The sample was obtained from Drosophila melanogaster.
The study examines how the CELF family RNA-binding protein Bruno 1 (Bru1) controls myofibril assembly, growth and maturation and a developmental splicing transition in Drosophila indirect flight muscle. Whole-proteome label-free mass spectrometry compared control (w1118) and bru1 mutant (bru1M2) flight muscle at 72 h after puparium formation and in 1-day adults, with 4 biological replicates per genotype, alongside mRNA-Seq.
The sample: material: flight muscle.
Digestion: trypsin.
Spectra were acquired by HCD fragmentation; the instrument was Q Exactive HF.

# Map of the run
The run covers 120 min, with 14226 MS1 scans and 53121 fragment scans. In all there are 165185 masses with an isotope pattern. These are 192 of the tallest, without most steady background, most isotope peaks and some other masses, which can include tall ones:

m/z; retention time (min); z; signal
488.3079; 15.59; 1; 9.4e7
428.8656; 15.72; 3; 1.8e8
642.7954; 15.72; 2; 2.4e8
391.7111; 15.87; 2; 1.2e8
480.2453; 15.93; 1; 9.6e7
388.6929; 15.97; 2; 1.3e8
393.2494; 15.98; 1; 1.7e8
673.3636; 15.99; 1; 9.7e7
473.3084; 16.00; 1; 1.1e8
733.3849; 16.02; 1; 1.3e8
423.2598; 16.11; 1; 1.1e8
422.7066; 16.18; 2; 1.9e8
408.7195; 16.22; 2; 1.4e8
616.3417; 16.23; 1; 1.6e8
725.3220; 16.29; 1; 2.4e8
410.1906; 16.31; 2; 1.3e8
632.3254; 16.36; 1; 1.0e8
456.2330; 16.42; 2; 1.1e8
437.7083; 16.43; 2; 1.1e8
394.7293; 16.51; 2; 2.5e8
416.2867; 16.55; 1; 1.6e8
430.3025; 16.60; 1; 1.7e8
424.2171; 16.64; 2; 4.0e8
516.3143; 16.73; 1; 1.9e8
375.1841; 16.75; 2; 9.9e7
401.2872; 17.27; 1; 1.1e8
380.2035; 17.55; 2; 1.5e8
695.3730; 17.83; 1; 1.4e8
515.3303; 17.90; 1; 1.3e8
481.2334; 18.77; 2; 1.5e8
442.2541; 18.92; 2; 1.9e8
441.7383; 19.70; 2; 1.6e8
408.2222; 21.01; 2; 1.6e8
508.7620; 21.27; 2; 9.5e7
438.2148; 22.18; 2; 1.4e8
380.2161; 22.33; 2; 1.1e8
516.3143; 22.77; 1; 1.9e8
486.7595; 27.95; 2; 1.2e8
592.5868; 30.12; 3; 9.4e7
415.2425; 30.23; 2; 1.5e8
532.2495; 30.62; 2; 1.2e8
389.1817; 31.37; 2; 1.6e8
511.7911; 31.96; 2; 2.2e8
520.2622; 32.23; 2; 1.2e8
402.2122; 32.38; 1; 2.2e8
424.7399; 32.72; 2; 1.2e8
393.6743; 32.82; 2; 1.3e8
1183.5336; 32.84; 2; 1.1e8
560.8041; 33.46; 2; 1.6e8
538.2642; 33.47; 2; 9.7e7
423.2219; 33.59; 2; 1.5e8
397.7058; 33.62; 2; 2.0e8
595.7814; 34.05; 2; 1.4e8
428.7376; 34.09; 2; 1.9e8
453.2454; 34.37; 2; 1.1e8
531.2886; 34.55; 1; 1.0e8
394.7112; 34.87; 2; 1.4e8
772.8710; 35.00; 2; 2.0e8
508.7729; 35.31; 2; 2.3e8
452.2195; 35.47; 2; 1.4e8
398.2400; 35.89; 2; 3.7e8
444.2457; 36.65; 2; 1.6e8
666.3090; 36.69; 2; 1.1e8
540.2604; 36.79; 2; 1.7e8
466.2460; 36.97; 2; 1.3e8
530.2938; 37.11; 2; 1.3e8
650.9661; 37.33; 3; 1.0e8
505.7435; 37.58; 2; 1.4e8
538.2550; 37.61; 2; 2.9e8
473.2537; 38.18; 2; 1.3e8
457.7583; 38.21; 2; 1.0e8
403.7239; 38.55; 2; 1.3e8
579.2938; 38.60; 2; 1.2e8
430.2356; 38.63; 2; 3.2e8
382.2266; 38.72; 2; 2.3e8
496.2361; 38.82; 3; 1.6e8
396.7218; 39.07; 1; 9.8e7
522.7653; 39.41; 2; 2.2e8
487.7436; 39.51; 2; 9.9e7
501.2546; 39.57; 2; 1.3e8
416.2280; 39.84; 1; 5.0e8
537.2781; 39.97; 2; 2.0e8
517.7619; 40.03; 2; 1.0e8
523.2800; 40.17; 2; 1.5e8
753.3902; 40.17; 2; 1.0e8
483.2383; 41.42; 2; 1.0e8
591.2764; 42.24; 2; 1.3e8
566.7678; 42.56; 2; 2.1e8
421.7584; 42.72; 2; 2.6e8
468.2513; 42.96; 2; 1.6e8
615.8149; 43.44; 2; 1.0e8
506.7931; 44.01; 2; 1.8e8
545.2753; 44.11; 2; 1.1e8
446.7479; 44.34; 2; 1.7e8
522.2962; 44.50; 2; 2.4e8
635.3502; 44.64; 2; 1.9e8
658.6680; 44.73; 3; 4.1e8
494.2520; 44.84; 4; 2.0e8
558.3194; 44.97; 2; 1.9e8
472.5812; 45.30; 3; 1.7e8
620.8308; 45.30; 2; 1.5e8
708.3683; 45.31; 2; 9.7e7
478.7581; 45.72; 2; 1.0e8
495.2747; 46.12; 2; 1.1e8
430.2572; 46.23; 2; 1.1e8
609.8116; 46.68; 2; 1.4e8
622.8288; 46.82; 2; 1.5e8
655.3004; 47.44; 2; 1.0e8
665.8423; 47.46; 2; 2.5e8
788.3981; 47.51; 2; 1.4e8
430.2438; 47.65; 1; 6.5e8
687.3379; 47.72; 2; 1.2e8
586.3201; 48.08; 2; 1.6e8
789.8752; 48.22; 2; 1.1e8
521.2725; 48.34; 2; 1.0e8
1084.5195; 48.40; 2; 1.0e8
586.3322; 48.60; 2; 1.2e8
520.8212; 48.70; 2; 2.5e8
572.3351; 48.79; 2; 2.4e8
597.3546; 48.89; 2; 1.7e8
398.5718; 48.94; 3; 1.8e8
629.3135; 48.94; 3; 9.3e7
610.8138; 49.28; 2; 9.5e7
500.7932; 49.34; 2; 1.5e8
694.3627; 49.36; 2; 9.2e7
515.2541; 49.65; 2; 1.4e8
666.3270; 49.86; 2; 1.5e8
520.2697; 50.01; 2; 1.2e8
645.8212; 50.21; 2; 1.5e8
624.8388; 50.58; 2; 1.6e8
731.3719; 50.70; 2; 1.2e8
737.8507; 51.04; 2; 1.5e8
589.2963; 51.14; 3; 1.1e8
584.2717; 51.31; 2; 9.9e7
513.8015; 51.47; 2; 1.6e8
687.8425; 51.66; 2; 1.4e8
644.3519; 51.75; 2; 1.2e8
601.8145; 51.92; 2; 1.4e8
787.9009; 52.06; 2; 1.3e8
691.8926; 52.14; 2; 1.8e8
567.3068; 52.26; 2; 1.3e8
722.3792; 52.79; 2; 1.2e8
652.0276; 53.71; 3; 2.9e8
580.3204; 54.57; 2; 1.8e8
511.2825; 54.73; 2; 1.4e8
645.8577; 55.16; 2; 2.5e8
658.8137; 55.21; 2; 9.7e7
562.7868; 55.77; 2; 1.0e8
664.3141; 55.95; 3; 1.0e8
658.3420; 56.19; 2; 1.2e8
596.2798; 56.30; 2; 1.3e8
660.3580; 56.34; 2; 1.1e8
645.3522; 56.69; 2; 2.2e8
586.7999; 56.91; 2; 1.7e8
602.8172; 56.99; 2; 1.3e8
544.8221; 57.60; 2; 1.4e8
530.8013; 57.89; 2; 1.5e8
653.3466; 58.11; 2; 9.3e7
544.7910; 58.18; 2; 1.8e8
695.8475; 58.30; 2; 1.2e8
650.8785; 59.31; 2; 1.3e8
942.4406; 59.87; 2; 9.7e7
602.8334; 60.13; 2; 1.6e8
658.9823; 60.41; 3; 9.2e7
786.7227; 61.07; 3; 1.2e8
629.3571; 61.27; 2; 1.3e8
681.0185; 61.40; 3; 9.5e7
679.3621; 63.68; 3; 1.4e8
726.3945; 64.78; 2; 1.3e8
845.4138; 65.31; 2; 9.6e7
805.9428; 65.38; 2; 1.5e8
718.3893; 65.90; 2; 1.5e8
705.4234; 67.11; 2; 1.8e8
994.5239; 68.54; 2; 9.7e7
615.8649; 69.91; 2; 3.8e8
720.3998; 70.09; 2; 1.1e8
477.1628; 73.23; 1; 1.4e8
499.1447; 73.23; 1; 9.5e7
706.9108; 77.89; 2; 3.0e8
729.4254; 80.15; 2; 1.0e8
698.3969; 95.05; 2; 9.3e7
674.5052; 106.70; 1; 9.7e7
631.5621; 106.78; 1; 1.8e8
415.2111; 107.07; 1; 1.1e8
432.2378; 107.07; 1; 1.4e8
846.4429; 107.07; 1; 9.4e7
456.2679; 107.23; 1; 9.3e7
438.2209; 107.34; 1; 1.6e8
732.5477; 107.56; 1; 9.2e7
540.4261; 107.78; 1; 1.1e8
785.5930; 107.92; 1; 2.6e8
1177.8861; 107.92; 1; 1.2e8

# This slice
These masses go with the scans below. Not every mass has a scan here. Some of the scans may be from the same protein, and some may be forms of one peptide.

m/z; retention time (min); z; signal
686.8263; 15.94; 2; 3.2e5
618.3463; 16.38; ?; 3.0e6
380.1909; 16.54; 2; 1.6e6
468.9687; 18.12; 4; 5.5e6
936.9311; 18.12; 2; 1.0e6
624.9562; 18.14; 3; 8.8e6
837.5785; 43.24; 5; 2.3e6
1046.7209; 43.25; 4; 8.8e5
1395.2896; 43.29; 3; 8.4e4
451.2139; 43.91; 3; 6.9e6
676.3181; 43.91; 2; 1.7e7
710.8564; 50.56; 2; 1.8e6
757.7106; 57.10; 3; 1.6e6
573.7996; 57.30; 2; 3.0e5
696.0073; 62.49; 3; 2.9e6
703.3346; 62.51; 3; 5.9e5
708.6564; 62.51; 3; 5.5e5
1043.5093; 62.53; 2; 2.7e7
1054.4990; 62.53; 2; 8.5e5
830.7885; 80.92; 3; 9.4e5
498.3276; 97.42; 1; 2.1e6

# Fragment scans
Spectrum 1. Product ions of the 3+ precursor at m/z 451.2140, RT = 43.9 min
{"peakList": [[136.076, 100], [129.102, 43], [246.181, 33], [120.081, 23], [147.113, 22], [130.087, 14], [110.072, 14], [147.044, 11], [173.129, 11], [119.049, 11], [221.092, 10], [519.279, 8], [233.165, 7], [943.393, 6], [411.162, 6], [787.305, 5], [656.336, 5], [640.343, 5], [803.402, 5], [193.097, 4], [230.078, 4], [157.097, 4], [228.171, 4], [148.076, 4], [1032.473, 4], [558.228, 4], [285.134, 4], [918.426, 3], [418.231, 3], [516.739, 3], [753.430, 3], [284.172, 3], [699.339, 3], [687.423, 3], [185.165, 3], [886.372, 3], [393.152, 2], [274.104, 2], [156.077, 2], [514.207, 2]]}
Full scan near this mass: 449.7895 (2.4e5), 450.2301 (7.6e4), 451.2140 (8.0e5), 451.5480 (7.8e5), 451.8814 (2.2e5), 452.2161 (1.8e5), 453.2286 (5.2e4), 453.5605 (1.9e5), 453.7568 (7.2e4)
Candidate peptides:
* YGVNDFHTGDVK (confidence 0.99)
Protein: Cuticular protein 66Cb (Cpr66Cb, Q9VSH7)
Explained peaks:
110.072: Imm-H
120.081: Imm-F
129.102: y1-H2O
130.087: y1-NH3
136.076: Imm-Y
147.113: y1
157.097: GV internal
193.097: a2
221.092: b2
228.171: y2-H2O
230.078: ND internal
246.181: y2
274.104: TGD internal
285.134: FH internal
411.162: HTGD internal
418.231: y4
514.207: NDFH internal
516.739: y9^2
519.279: y5
656.336: y6
803.402: y7
918.426: y8
1032.473: y9

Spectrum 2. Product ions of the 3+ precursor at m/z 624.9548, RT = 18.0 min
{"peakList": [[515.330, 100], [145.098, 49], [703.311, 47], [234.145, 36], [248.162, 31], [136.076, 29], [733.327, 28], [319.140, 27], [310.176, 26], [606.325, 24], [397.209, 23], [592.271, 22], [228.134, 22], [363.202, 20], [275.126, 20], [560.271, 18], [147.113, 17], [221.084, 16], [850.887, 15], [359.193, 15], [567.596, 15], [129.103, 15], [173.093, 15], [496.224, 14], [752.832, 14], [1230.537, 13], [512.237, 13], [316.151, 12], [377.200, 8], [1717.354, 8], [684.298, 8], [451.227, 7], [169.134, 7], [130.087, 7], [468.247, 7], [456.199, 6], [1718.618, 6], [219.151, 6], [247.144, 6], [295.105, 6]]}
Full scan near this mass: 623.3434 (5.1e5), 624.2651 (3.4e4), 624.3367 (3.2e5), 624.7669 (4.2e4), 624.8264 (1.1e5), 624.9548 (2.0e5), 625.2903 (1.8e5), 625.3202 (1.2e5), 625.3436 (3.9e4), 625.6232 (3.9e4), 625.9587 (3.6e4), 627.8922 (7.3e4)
Candidate peptides:
* TAPVHHHEELHEHHY (confidence 0.90)
Protein: Cuticular protein 66Cb (Cpr66Cb, Q9VSH7)
Explained peaks:
136.076: Imm-Y
145.098: a2
173.093: b2
319.140: y2
456.199: y3
567.596: y13^3
684.298: y10^2
752.832: y11^2
850.887: y13^2
1230.537: y9

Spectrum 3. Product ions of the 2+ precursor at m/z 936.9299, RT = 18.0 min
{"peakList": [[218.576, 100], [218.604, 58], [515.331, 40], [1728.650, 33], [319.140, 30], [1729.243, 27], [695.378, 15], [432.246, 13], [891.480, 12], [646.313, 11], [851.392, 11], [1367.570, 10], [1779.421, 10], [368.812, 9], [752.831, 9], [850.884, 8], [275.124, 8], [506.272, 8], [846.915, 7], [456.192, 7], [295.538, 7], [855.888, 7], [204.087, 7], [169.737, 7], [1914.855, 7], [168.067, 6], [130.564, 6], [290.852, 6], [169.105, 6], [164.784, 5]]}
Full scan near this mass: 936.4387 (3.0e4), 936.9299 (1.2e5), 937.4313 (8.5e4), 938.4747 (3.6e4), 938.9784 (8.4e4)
The same neutral mass as scan 2, at another charge and at about the same time. The peaks in common include scan 2's y2, y3, y11^2 and y13^2.
Candidate peptides:
* TAPVHHHEELHEHHY (confidence 0.90)
Protein: Cuticular protein 66Cb (Cpr66Cb, Q9VSH7)
Explained peaks:
319.140: y2
456.192: y3
506.272: b5
752.831: y11^2
850.884: y13^2
851.392: y13^2 iso1
1367.570: y10

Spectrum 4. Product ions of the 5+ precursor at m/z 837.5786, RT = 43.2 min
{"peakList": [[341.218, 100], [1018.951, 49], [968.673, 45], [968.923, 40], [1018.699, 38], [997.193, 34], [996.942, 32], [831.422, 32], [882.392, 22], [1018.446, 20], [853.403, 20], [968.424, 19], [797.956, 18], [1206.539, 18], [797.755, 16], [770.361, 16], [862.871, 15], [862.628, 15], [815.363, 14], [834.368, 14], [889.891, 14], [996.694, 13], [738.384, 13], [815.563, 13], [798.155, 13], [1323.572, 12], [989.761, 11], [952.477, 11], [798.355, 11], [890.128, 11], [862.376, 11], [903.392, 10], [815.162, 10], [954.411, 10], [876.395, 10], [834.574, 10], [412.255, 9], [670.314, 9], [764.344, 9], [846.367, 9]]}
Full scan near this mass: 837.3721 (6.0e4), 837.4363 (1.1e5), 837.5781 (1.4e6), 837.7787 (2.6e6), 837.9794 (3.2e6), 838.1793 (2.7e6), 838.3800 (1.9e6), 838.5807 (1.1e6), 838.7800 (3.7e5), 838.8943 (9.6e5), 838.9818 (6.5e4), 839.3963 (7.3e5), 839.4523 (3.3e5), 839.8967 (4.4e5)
Candidate peptides:
* ISLGEEHGHLEHAEPHYETHESHGHDEHVDYYAPPK (confidence 0.90)
Protein: Cuticular protein 66Cb (Cpr66Cb, Q9VSH7)
Explained peaks:
341.218: y3
412.255: y4
670.314: b12^2
738.384: y6
764.344: y13^2
770.361: b14^2
853.403: y7
876.395: y15^2
882.392: y22^3
952.477: y8

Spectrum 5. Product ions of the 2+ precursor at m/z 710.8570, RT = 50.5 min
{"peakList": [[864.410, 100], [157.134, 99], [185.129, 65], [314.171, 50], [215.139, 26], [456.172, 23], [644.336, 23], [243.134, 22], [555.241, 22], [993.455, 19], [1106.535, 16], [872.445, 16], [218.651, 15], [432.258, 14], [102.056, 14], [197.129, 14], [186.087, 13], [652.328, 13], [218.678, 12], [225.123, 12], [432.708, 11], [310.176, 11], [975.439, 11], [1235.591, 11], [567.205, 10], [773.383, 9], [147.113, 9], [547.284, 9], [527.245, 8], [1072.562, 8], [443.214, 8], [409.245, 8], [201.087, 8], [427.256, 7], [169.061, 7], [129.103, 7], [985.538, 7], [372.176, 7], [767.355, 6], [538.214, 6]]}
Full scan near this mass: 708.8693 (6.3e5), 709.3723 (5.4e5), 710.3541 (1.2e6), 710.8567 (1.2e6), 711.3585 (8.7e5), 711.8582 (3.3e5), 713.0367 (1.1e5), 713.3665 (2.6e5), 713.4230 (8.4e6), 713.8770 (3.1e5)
Candidate peptides:
* GQYSLVEPDGSIR (confidence 0.90)
Protein: Cuticular protein 66Cb (Cpr66Cb, Q9VSH7)
Explained peaks:
102.056: Imm-E
169.061: b2-NH3
186.087: b2
432.258: y4
547.284: y5
644.336: y6
773.383: y7
872.445: y8
985.538: y9
1072.562: y10
Likely interfering peptide: AIELEPDNEVYK [z=2] - y1 147.113, b2 185.129, y2 310.176, b3 314.171, y3 409.245, b4 427.256, y5 652.328, y6 767.355, y7 864.410, y8 993.455, y9 1106.535

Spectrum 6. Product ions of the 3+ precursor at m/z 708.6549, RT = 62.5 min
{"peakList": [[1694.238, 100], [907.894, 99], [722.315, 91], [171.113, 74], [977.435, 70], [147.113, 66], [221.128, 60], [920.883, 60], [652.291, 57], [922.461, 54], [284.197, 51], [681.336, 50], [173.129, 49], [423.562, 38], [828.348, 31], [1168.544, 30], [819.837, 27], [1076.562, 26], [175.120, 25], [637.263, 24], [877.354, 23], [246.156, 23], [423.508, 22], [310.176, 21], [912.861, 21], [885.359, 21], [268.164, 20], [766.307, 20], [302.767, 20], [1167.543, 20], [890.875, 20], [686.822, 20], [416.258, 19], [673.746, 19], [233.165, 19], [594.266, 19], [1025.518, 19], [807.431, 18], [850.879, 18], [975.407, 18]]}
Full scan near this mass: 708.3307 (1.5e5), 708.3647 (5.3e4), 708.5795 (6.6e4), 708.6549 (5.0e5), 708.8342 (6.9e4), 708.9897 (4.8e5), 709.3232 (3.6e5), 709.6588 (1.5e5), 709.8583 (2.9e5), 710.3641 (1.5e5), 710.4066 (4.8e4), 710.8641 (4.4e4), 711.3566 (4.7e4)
Candidate peptides:
* AVLANPEC[Carbamidomethyl]PPQIDWANYK with a calcium ion in place of two protons (+37.947 Da); the site is not settled (confidence 0.40)
Protein: ATP synthase subunit d, mitochondrial (ATPsynD, Q24251), if the peptide is right
Explained peaks:
147.113: y1
171.113: b2
284.197: b3
310.176: y2
681.336: y5
819.837: y13-NH3^2
828.348: y13^2
885.359: y14^2
920.883: y15^2
977.435: y16^2

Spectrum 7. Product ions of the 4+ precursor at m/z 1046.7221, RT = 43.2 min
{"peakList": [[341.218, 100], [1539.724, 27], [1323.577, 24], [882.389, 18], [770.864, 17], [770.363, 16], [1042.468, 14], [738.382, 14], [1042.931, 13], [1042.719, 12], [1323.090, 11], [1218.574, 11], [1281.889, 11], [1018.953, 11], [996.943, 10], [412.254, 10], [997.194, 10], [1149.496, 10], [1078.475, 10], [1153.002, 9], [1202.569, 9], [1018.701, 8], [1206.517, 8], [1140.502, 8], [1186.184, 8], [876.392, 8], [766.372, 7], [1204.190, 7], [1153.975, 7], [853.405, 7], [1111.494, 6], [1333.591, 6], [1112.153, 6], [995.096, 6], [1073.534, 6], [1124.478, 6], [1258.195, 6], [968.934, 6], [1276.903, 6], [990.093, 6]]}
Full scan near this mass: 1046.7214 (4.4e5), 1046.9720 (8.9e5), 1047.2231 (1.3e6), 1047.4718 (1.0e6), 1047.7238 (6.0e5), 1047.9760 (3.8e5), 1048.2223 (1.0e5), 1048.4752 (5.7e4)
The same neutral mass as scan 4, in a different charge state and at about the same time. Recurring here: scan 4's b14^2, y3, y4, y6, y7, y15^2 and y22^3.
Candidate peptides:
* ISLGEEHGHLEHAEPHYETHESHGHDEHVDYYAPPK (confidence 0.90)
Protein: Cuticular protein 66Cb (Cpr66Cb, Q9VSH7)
Explained peaks:
341.218: y3
412.254: y4
738.382: y6
766.372: b7
770.363: b14^2
770.864: b14^2 iso1
853.405: y7
876.392: y15^2
882.389: y22^3
968.934: b17^2
1042.468: p-NH3^4
1042.719: p-NH3^4 iso1
1073.534: b10
1124.478: y19^2
1149.496: b30^3
1202.569: b11
1218.574: y10
1258.195: b32^3
1281.889: b33^3
1323.090: y22^2
1333.591: y11
1539.724: b14

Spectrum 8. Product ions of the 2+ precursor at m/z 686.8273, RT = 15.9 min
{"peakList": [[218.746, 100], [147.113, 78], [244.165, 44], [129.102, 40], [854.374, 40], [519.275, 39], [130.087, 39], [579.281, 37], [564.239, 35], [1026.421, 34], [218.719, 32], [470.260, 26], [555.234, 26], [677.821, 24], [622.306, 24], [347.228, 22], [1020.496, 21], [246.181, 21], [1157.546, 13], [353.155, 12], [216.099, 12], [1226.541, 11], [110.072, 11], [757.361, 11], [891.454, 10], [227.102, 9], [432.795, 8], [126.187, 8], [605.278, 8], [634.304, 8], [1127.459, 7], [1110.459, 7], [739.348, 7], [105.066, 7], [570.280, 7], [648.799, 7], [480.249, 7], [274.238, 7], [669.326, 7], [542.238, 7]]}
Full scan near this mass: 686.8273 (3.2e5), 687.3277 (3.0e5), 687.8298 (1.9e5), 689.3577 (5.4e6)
Candidate peptides:
* SQHETRDGDTVK (confidence 0.95)
* SQHERTDGDTVK (confidence 0.05)
These differ by one swap of neighbours.
Protein: Cuticular protein 66Cb (Cpr66Cb, Q9VSH7)
Explained peaks, taking the likeliest candidate:
110.072: Imm-H
129.102: y1-H2O
130.087: y1-NH3
147.113: y1
216.099: b2
246.181: y2
347.228: y3
353.155: b3
519.275: y5
555.234: b10-H2O^2
564.239: b10^2
570.280: y10-H2O^2
579.281: y10^2
634.304: y6
677.821: p-H2O^2
739.348: b6
854.374: b7
891.454: y8
1020.496: y9
1026.421: b9
1127.459: b10
1157.546: y10
1226.541: b11

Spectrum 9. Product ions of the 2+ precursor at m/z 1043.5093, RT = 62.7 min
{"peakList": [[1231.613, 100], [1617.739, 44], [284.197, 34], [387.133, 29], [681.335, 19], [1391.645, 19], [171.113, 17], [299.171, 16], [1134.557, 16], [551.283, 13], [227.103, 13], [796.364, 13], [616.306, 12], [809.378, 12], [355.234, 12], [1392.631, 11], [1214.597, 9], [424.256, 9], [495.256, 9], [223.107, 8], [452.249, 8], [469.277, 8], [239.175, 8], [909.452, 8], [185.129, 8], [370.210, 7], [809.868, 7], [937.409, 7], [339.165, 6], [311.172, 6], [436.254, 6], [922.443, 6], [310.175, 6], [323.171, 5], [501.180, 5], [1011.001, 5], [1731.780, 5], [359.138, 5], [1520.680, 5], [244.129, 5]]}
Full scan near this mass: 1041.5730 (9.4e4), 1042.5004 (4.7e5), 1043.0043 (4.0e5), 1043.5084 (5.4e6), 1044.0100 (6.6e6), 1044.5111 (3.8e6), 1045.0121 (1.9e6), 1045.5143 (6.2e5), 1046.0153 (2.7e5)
Candidate peptides:
* AVLANPEC[Carbamidomethyl]PPQIDWANYK (confidence 0.99)
Protein: ATP synthase subunit d, mitochondrial (ATPsynD, Q24251)
Explained peaks:
171.113: b2
185.129: LA internal
227.103: PE internal
284.197: b3
299.171: LAN internal
310.175: y2
323.171: PPQ internal
355.234: b4
387.133: PEC[Carbamidomethyl] internal
436.254: PPQI internal
452.249: b5-NH3
469.277: b5
495.256: y4
501.180: NPEC[Carbamidomethyl] internal
551.283: PPQID internal
616.306: y10^2
681.335: y5
796.364: y6
809.378: y13^2
909.452: y7
1134.557: y9
1231.613: y10
1391.645: y11
1520.680: y12
1617.739: y13
1731.780: y14

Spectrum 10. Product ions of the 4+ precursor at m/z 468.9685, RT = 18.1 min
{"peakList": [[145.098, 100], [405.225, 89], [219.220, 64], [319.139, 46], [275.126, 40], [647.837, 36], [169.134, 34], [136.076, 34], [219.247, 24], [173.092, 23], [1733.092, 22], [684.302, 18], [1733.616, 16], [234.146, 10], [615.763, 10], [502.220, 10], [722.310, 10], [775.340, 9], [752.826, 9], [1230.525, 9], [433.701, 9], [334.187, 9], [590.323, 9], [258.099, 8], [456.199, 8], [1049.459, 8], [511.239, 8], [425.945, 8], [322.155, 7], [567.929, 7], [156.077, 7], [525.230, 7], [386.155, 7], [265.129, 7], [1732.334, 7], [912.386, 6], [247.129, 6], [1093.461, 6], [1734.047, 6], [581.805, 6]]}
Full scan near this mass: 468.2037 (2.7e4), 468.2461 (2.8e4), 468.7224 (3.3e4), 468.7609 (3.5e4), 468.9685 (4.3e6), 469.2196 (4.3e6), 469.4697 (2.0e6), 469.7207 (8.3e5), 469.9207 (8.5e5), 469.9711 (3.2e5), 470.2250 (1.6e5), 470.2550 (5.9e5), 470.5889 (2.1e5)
The same neutral mass as scan 3, at another charge and at about the same time. Shared peaks include scan 3's y2, y3 and y11^2.
Candidate peptides:
* TAPVHHHEELHEHHY (confidence 0.99)
Protein: Cuticular protein 66Cb (Cpr66Cb, Q9VSH7)
Explained peaks:
136.076: Imm-Y
145.098: a2
173.092: b2
319.139: y2
334.187: PVH internal
405.225: APVH internal
425.945: y13^4
456.199: y3
502.220: y11^3
615.763: y9^2
684.302: y10^2
722.310: y5
752.826: y11^2
1093.461: y8
1230.525: y9

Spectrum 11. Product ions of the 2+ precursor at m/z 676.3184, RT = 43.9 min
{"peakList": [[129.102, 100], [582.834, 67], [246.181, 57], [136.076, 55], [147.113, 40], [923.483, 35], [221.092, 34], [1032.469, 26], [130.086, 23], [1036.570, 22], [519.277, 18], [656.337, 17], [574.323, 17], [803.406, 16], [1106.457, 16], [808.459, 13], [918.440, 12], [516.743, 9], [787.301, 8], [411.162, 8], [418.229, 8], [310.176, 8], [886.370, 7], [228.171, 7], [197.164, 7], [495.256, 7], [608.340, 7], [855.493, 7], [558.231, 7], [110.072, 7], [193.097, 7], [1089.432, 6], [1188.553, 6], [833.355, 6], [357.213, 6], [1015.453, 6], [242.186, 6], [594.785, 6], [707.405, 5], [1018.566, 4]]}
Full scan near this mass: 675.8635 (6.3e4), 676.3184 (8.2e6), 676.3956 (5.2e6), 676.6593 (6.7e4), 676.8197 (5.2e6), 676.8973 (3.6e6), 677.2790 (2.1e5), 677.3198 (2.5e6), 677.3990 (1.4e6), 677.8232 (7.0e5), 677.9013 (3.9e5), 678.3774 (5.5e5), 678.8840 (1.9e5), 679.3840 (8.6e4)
The same neutral mass as scan 1, at another charge and at about the same time. Shared peaks include that scan's y2, y4, y5, y6, y7, y8, y9 and y9^2.
Candidate peptides:
* YGVNDFHTGDVK (confidence 0.99)
Protein: Cuticular protein 66Cb (Cpr66Cb, Q9VSH7)
Explained peaks:
110.072: Imm-H
129.102: y1-H2O
130.086: y1-NH3
136.076: Imm-Y
147.113: y1
193.097: a2
221.092: b2
228.171: y2-H2O
246.181: y2
411.162: HTGD internal
418.229: y4
516.743: y9^2
519.277: y5
594.785: y11^2
656.337: y6
803.406: y7
833.355: b7
918.440: y8
1015.453: y9-NH3
1032.469: y9
1089.432: b10-NH3
1106.457: b10
1188.553: y11

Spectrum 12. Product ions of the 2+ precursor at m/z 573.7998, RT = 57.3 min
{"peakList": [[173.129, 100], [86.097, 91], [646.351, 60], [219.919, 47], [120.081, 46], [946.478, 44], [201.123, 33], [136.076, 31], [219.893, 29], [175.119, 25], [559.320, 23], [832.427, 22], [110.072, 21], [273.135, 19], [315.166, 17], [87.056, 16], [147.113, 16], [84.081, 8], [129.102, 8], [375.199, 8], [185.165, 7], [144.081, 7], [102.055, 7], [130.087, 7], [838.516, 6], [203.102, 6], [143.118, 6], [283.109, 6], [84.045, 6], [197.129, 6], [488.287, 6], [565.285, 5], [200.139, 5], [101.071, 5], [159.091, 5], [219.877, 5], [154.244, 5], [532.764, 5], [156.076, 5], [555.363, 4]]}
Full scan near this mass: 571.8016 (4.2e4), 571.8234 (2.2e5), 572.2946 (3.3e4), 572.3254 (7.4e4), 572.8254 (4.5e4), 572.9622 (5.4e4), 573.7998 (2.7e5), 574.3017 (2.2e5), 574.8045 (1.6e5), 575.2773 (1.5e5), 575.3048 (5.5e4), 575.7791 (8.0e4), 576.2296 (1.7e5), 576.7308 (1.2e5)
Candidate peptides:
* SINWSALAER (confidence 0.99)
Protein: ATP synthase subunit d, mitochondrial (ATPsynD, Q24251)
Explained peaks:
84.045: Imm-E-H2O
86.097: Imm-L/I
87.056: Imm-N
102.055: Imm-E
159.091: Imm-W
173.129: a2
175.119: y1
201.123: b2
315.166: b3
375.199: y3
488.287: y4
559.320: y5
565.285: p-NH3^2
646.351: y6
832.427: y7
946.478: y8

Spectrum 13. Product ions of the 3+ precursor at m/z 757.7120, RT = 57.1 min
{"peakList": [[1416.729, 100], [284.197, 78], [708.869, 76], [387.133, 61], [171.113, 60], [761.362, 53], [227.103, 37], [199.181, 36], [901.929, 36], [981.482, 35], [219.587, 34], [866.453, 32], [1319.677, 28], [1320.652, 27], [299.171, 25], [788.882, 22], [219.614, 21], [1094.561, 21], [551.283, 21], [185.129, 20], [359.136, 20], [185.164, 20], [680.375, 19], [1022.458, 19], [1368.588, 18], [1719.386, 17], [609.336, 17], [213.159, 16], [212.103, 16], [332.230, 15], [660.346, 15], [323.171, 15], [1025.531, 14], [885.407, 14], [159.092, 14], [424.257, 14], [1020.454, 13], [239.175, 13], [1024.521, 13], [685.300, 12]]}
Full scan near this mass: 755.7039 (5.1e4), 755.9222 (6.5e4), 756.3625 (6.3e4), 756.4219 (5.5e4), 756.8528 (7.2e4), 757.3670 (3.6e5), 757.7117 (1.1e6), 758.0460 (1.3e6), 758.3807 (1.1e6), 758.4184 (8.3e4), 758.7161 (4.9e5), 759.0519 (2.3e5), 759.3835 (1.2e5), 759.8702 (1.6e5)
Against scan 9, the neutral mass is about 185.11 Da heavier. The peaks in common include scan 9's b2 and b3. Shifted by that mass: that scan's y4 to 680.375 (y5 here), y5 to 866.453 (y6 here), y6 to 981.482 (y7 here), y7 to 1094.561 (y8 here), y9 to 1319.677 (y10 here).
Candidate peptides:
* AVLANPEC[Carbamidomethyl]PPQIDWANYK[Carbamidomethyl]K (confidence 0.70)
* AVLANPEC[Carbamidomethyl]PPQIDWANYKK[Carbamidomethyl] (confidence 0.05)
Positional isomers that this scan does not fully resolve.
Protein: ATP synthase subunit d, mitochondrial (ATPsynD, Q24251), if the peptide is right
Explained peaks, taking the likeliest candidate:
159.092: Imm-W
171.113: b2
185.129: LA internal
185.164: VL-CO internal
212.103: NP internal
213.159: VL internal
227.103: PE internal
284.197: b3
299.171: LAN internal
323.171: PPQ internal
332.230: y2
387.133: PEC[Carbamidomethyl] internal
551.283: PPQID internal
609.336: y4
660.346: y10^2
680.375: y5
708.869: y11^2
788.882: y12^2
866.453: y6
901.929: y14^2
981.482: y7
1094.561: y8
1319.677: y10
1416.729: y11

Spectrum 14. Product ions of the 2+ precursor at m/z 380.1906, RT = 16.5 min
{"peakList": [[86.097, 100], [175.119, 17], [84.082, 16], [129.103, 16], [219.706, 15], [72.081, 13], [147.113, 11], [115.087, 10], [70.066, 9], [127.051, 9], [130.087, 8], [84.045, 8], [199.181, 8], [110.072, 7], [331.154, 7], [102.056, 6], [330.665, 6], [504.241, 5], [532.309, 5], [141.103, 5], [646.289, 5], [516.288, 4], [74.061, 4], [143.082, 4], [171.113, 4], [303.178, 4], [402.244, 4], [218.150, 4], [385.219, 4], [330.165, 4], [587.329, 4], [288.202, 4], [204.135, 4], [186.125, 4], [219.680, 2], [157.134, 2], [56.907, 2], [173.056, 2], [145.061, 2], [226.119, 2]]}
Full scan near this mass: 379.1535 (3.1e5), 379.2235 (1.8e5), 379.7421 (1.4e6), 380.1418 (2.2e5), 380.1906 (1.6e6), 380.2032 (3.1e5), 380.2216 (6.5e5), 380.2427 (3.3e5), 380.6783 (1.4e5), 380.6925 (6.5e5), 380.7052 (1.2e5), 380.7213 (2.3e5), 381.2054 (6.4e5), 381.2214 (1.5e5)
Candidate peptides:
* GDANNIR (confidence 0.85)
Explained peaks:
86.097: Imm-L/I
145.061: a2
173.056: b2
175.119: y1
288.202: y2
385.219: y3-NH3
402.244: y3
516.288: y4
587.329: y5

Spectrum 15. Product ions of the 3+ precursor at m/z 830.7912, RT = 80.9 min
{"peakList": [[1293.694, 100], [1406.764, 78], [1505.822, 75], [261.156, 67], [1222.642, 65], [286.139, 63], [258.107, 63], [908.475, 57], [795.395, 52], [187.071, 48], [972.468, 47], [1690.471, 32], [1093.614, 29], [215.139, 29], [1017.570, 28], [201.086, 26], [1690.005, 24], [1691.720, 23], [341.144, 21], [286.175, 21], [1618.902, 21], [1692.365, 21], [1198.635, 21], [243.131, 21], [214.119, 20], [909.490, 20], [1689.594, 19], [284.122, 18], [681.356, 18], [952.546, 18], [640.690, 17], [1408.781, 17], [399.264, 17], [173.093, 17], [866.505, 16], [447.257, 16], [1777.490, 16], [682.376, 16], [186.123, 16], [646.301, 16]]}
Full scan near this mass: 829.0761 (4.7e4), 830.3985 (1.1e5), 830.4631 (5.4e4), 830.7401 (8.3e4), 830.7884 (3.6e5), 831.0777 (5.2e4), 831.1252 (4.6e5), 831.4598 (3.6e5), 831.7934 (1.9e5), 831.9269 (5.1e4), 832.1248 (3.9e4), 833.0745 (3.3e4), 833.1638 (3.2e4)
Candidate peptides: no reliable match

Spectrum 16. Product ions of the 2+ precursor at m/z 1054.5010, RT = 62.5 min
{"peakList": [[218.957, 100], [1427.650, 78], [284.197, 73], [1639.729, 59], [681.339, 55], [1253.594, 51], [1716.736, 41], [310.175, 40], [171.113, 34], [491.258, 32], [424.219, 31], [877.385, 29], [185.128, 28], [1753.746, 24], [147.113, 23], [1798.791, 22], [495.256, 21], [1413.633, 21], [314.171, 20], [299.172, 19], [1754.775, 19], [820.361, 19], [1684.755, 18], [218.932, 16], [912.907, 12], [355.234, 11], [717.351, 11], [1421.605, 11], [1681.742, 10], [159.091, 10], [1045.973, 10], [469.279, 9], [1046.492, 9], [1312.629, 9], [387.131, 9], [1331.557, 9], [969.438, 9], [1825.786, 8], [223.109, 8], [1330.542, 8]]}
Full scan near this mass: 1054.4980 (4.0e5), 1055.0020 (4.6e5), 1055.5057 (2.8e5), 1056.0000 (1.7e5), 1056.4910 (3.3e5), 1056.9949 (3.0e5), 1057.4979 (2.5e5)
Relative to scan 9, the neutral mass is about 21.98 Da heavier. Recurring here: that scan's b2, b3, b4, b5, y2, y4 and y5. Shifted by that mass, divided by the ion's charge: that scan's y13 to 1639.729, y13^2 to 820.361, y14 to 1753.746.
Candidate peptides:
* AVLANPEC[Carbamidomethyl]PPQIDWANYK with a sodium ion in place of a proton (+21.982 Da); the site is not settled (confidence 0.90)
Protein: ATP synthase subunit d, mitochondrial (ATPsynD, Q24251)
Explained peaks:
147.113: y1
159.091: Imm-W
171.113: b2
185.128: LA internal
284.197: b3
299.172: LAN internal
310.175: y2
355.234: b4
424.219: y3
469.279: b5
495.256: y4
681.339: y5
717.351: b7
820.361: y13^2
877.385: b8
912.907: y15^2
969.438: y16^2
1045.973: p-NH3^2
1312.629: b12
1427.650: b13
1639.729: y13
1684.755: b15
1753.746: y14
1798.791: b16

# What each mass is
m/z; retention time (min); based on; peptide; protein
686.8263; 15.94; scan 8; SQHETRDGDTVK; Cpr66Cb
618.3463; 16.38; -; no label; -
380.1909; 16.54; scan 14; GDANNIR; -
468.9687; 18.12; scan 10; TAPVHHHEELHEHHY; Cpr66Cb
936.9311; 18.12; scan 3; TAPVHHHEELHEHHY; Cpr66Cb
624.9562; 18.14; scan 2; TAPVHHHEELHEHHY; Cpr66Cb
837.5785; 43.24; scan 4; ISLGEEHGHLEHAEPHYETHESHGHDEHVDYYAPPK; Cpr66Cb
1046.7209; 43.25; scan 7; ISLGEEHGHLEHAEPHYETHESHGHDEHVDYYAPPK; Cpr66Cb
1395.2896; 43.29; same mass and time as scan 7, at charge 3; ISLGEEHGHLEHAEPHYETHESHGHDEHVDYYAPPK; Cpr66Cb
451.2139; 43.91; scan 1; YGVNDFHTGDVK; Cpr66Cb
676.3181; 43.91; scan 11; YGVNDFHTGDVK; Cpr66Cb
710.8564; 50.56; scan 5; GQYSLVEPDGSIR; Cpr66Cb
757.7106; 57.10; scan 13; AVLANPEC[Carbamidomethyl]PPQIDWANYK[Carbamidomethyl]K (uncertain); ATPsynD, if the peptide is right
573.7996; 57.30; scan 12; SINWSALAER; ATPsynD
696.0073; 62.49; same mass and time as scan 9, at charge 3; AVLANPEC[Carbamidomethyl]PPQIDWANYK; ATPsynD
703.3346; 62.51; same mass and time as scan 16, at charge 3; AVLANPEC[Carbamidomethyl]PPQIDWANYK, carrying a sodium ion in place of a proton (+21.982 Da) at an undetermined site; ATPsynD
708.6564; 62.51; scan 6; AVLANPEC[Carbamidomethyl]PPQIDWANYK and a calcium ion in place of two protons (+37.947 Da), position not fixed by the fragments (only a guess); ATPsynD, if the peptide is right
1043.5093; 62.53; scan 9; AVLANPEC[Carbamidomethyl]PPQIDWANYK; ATPsynD
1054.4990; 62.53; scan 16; AVLANPEC[Carbamidomethyl]PPQIDWANYK with a sodium ion in place of a proton (+21.982 Da); the site is not settled; ATPsynD
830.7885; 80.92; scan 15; no label; -
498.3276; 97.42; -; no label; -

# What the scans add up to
- Scans 1, 2, 3, 4, 5, 7, 8, 10 and 11: 5 peptides of Cuticular protein 66Cb (Cpr66Cb, Q9VSH7). These scans cover residues 53-88, 93-129 and 148-162 of its 162 residues.
- Scans 9, 12 and 16: 2 peptides of ATP synthase subunit d, mitochondrial (ATPsynD, Q24251). These scans cover residues 10-19 and 41-58 of its 178 residues. Scans 6 and 13 may belong here too.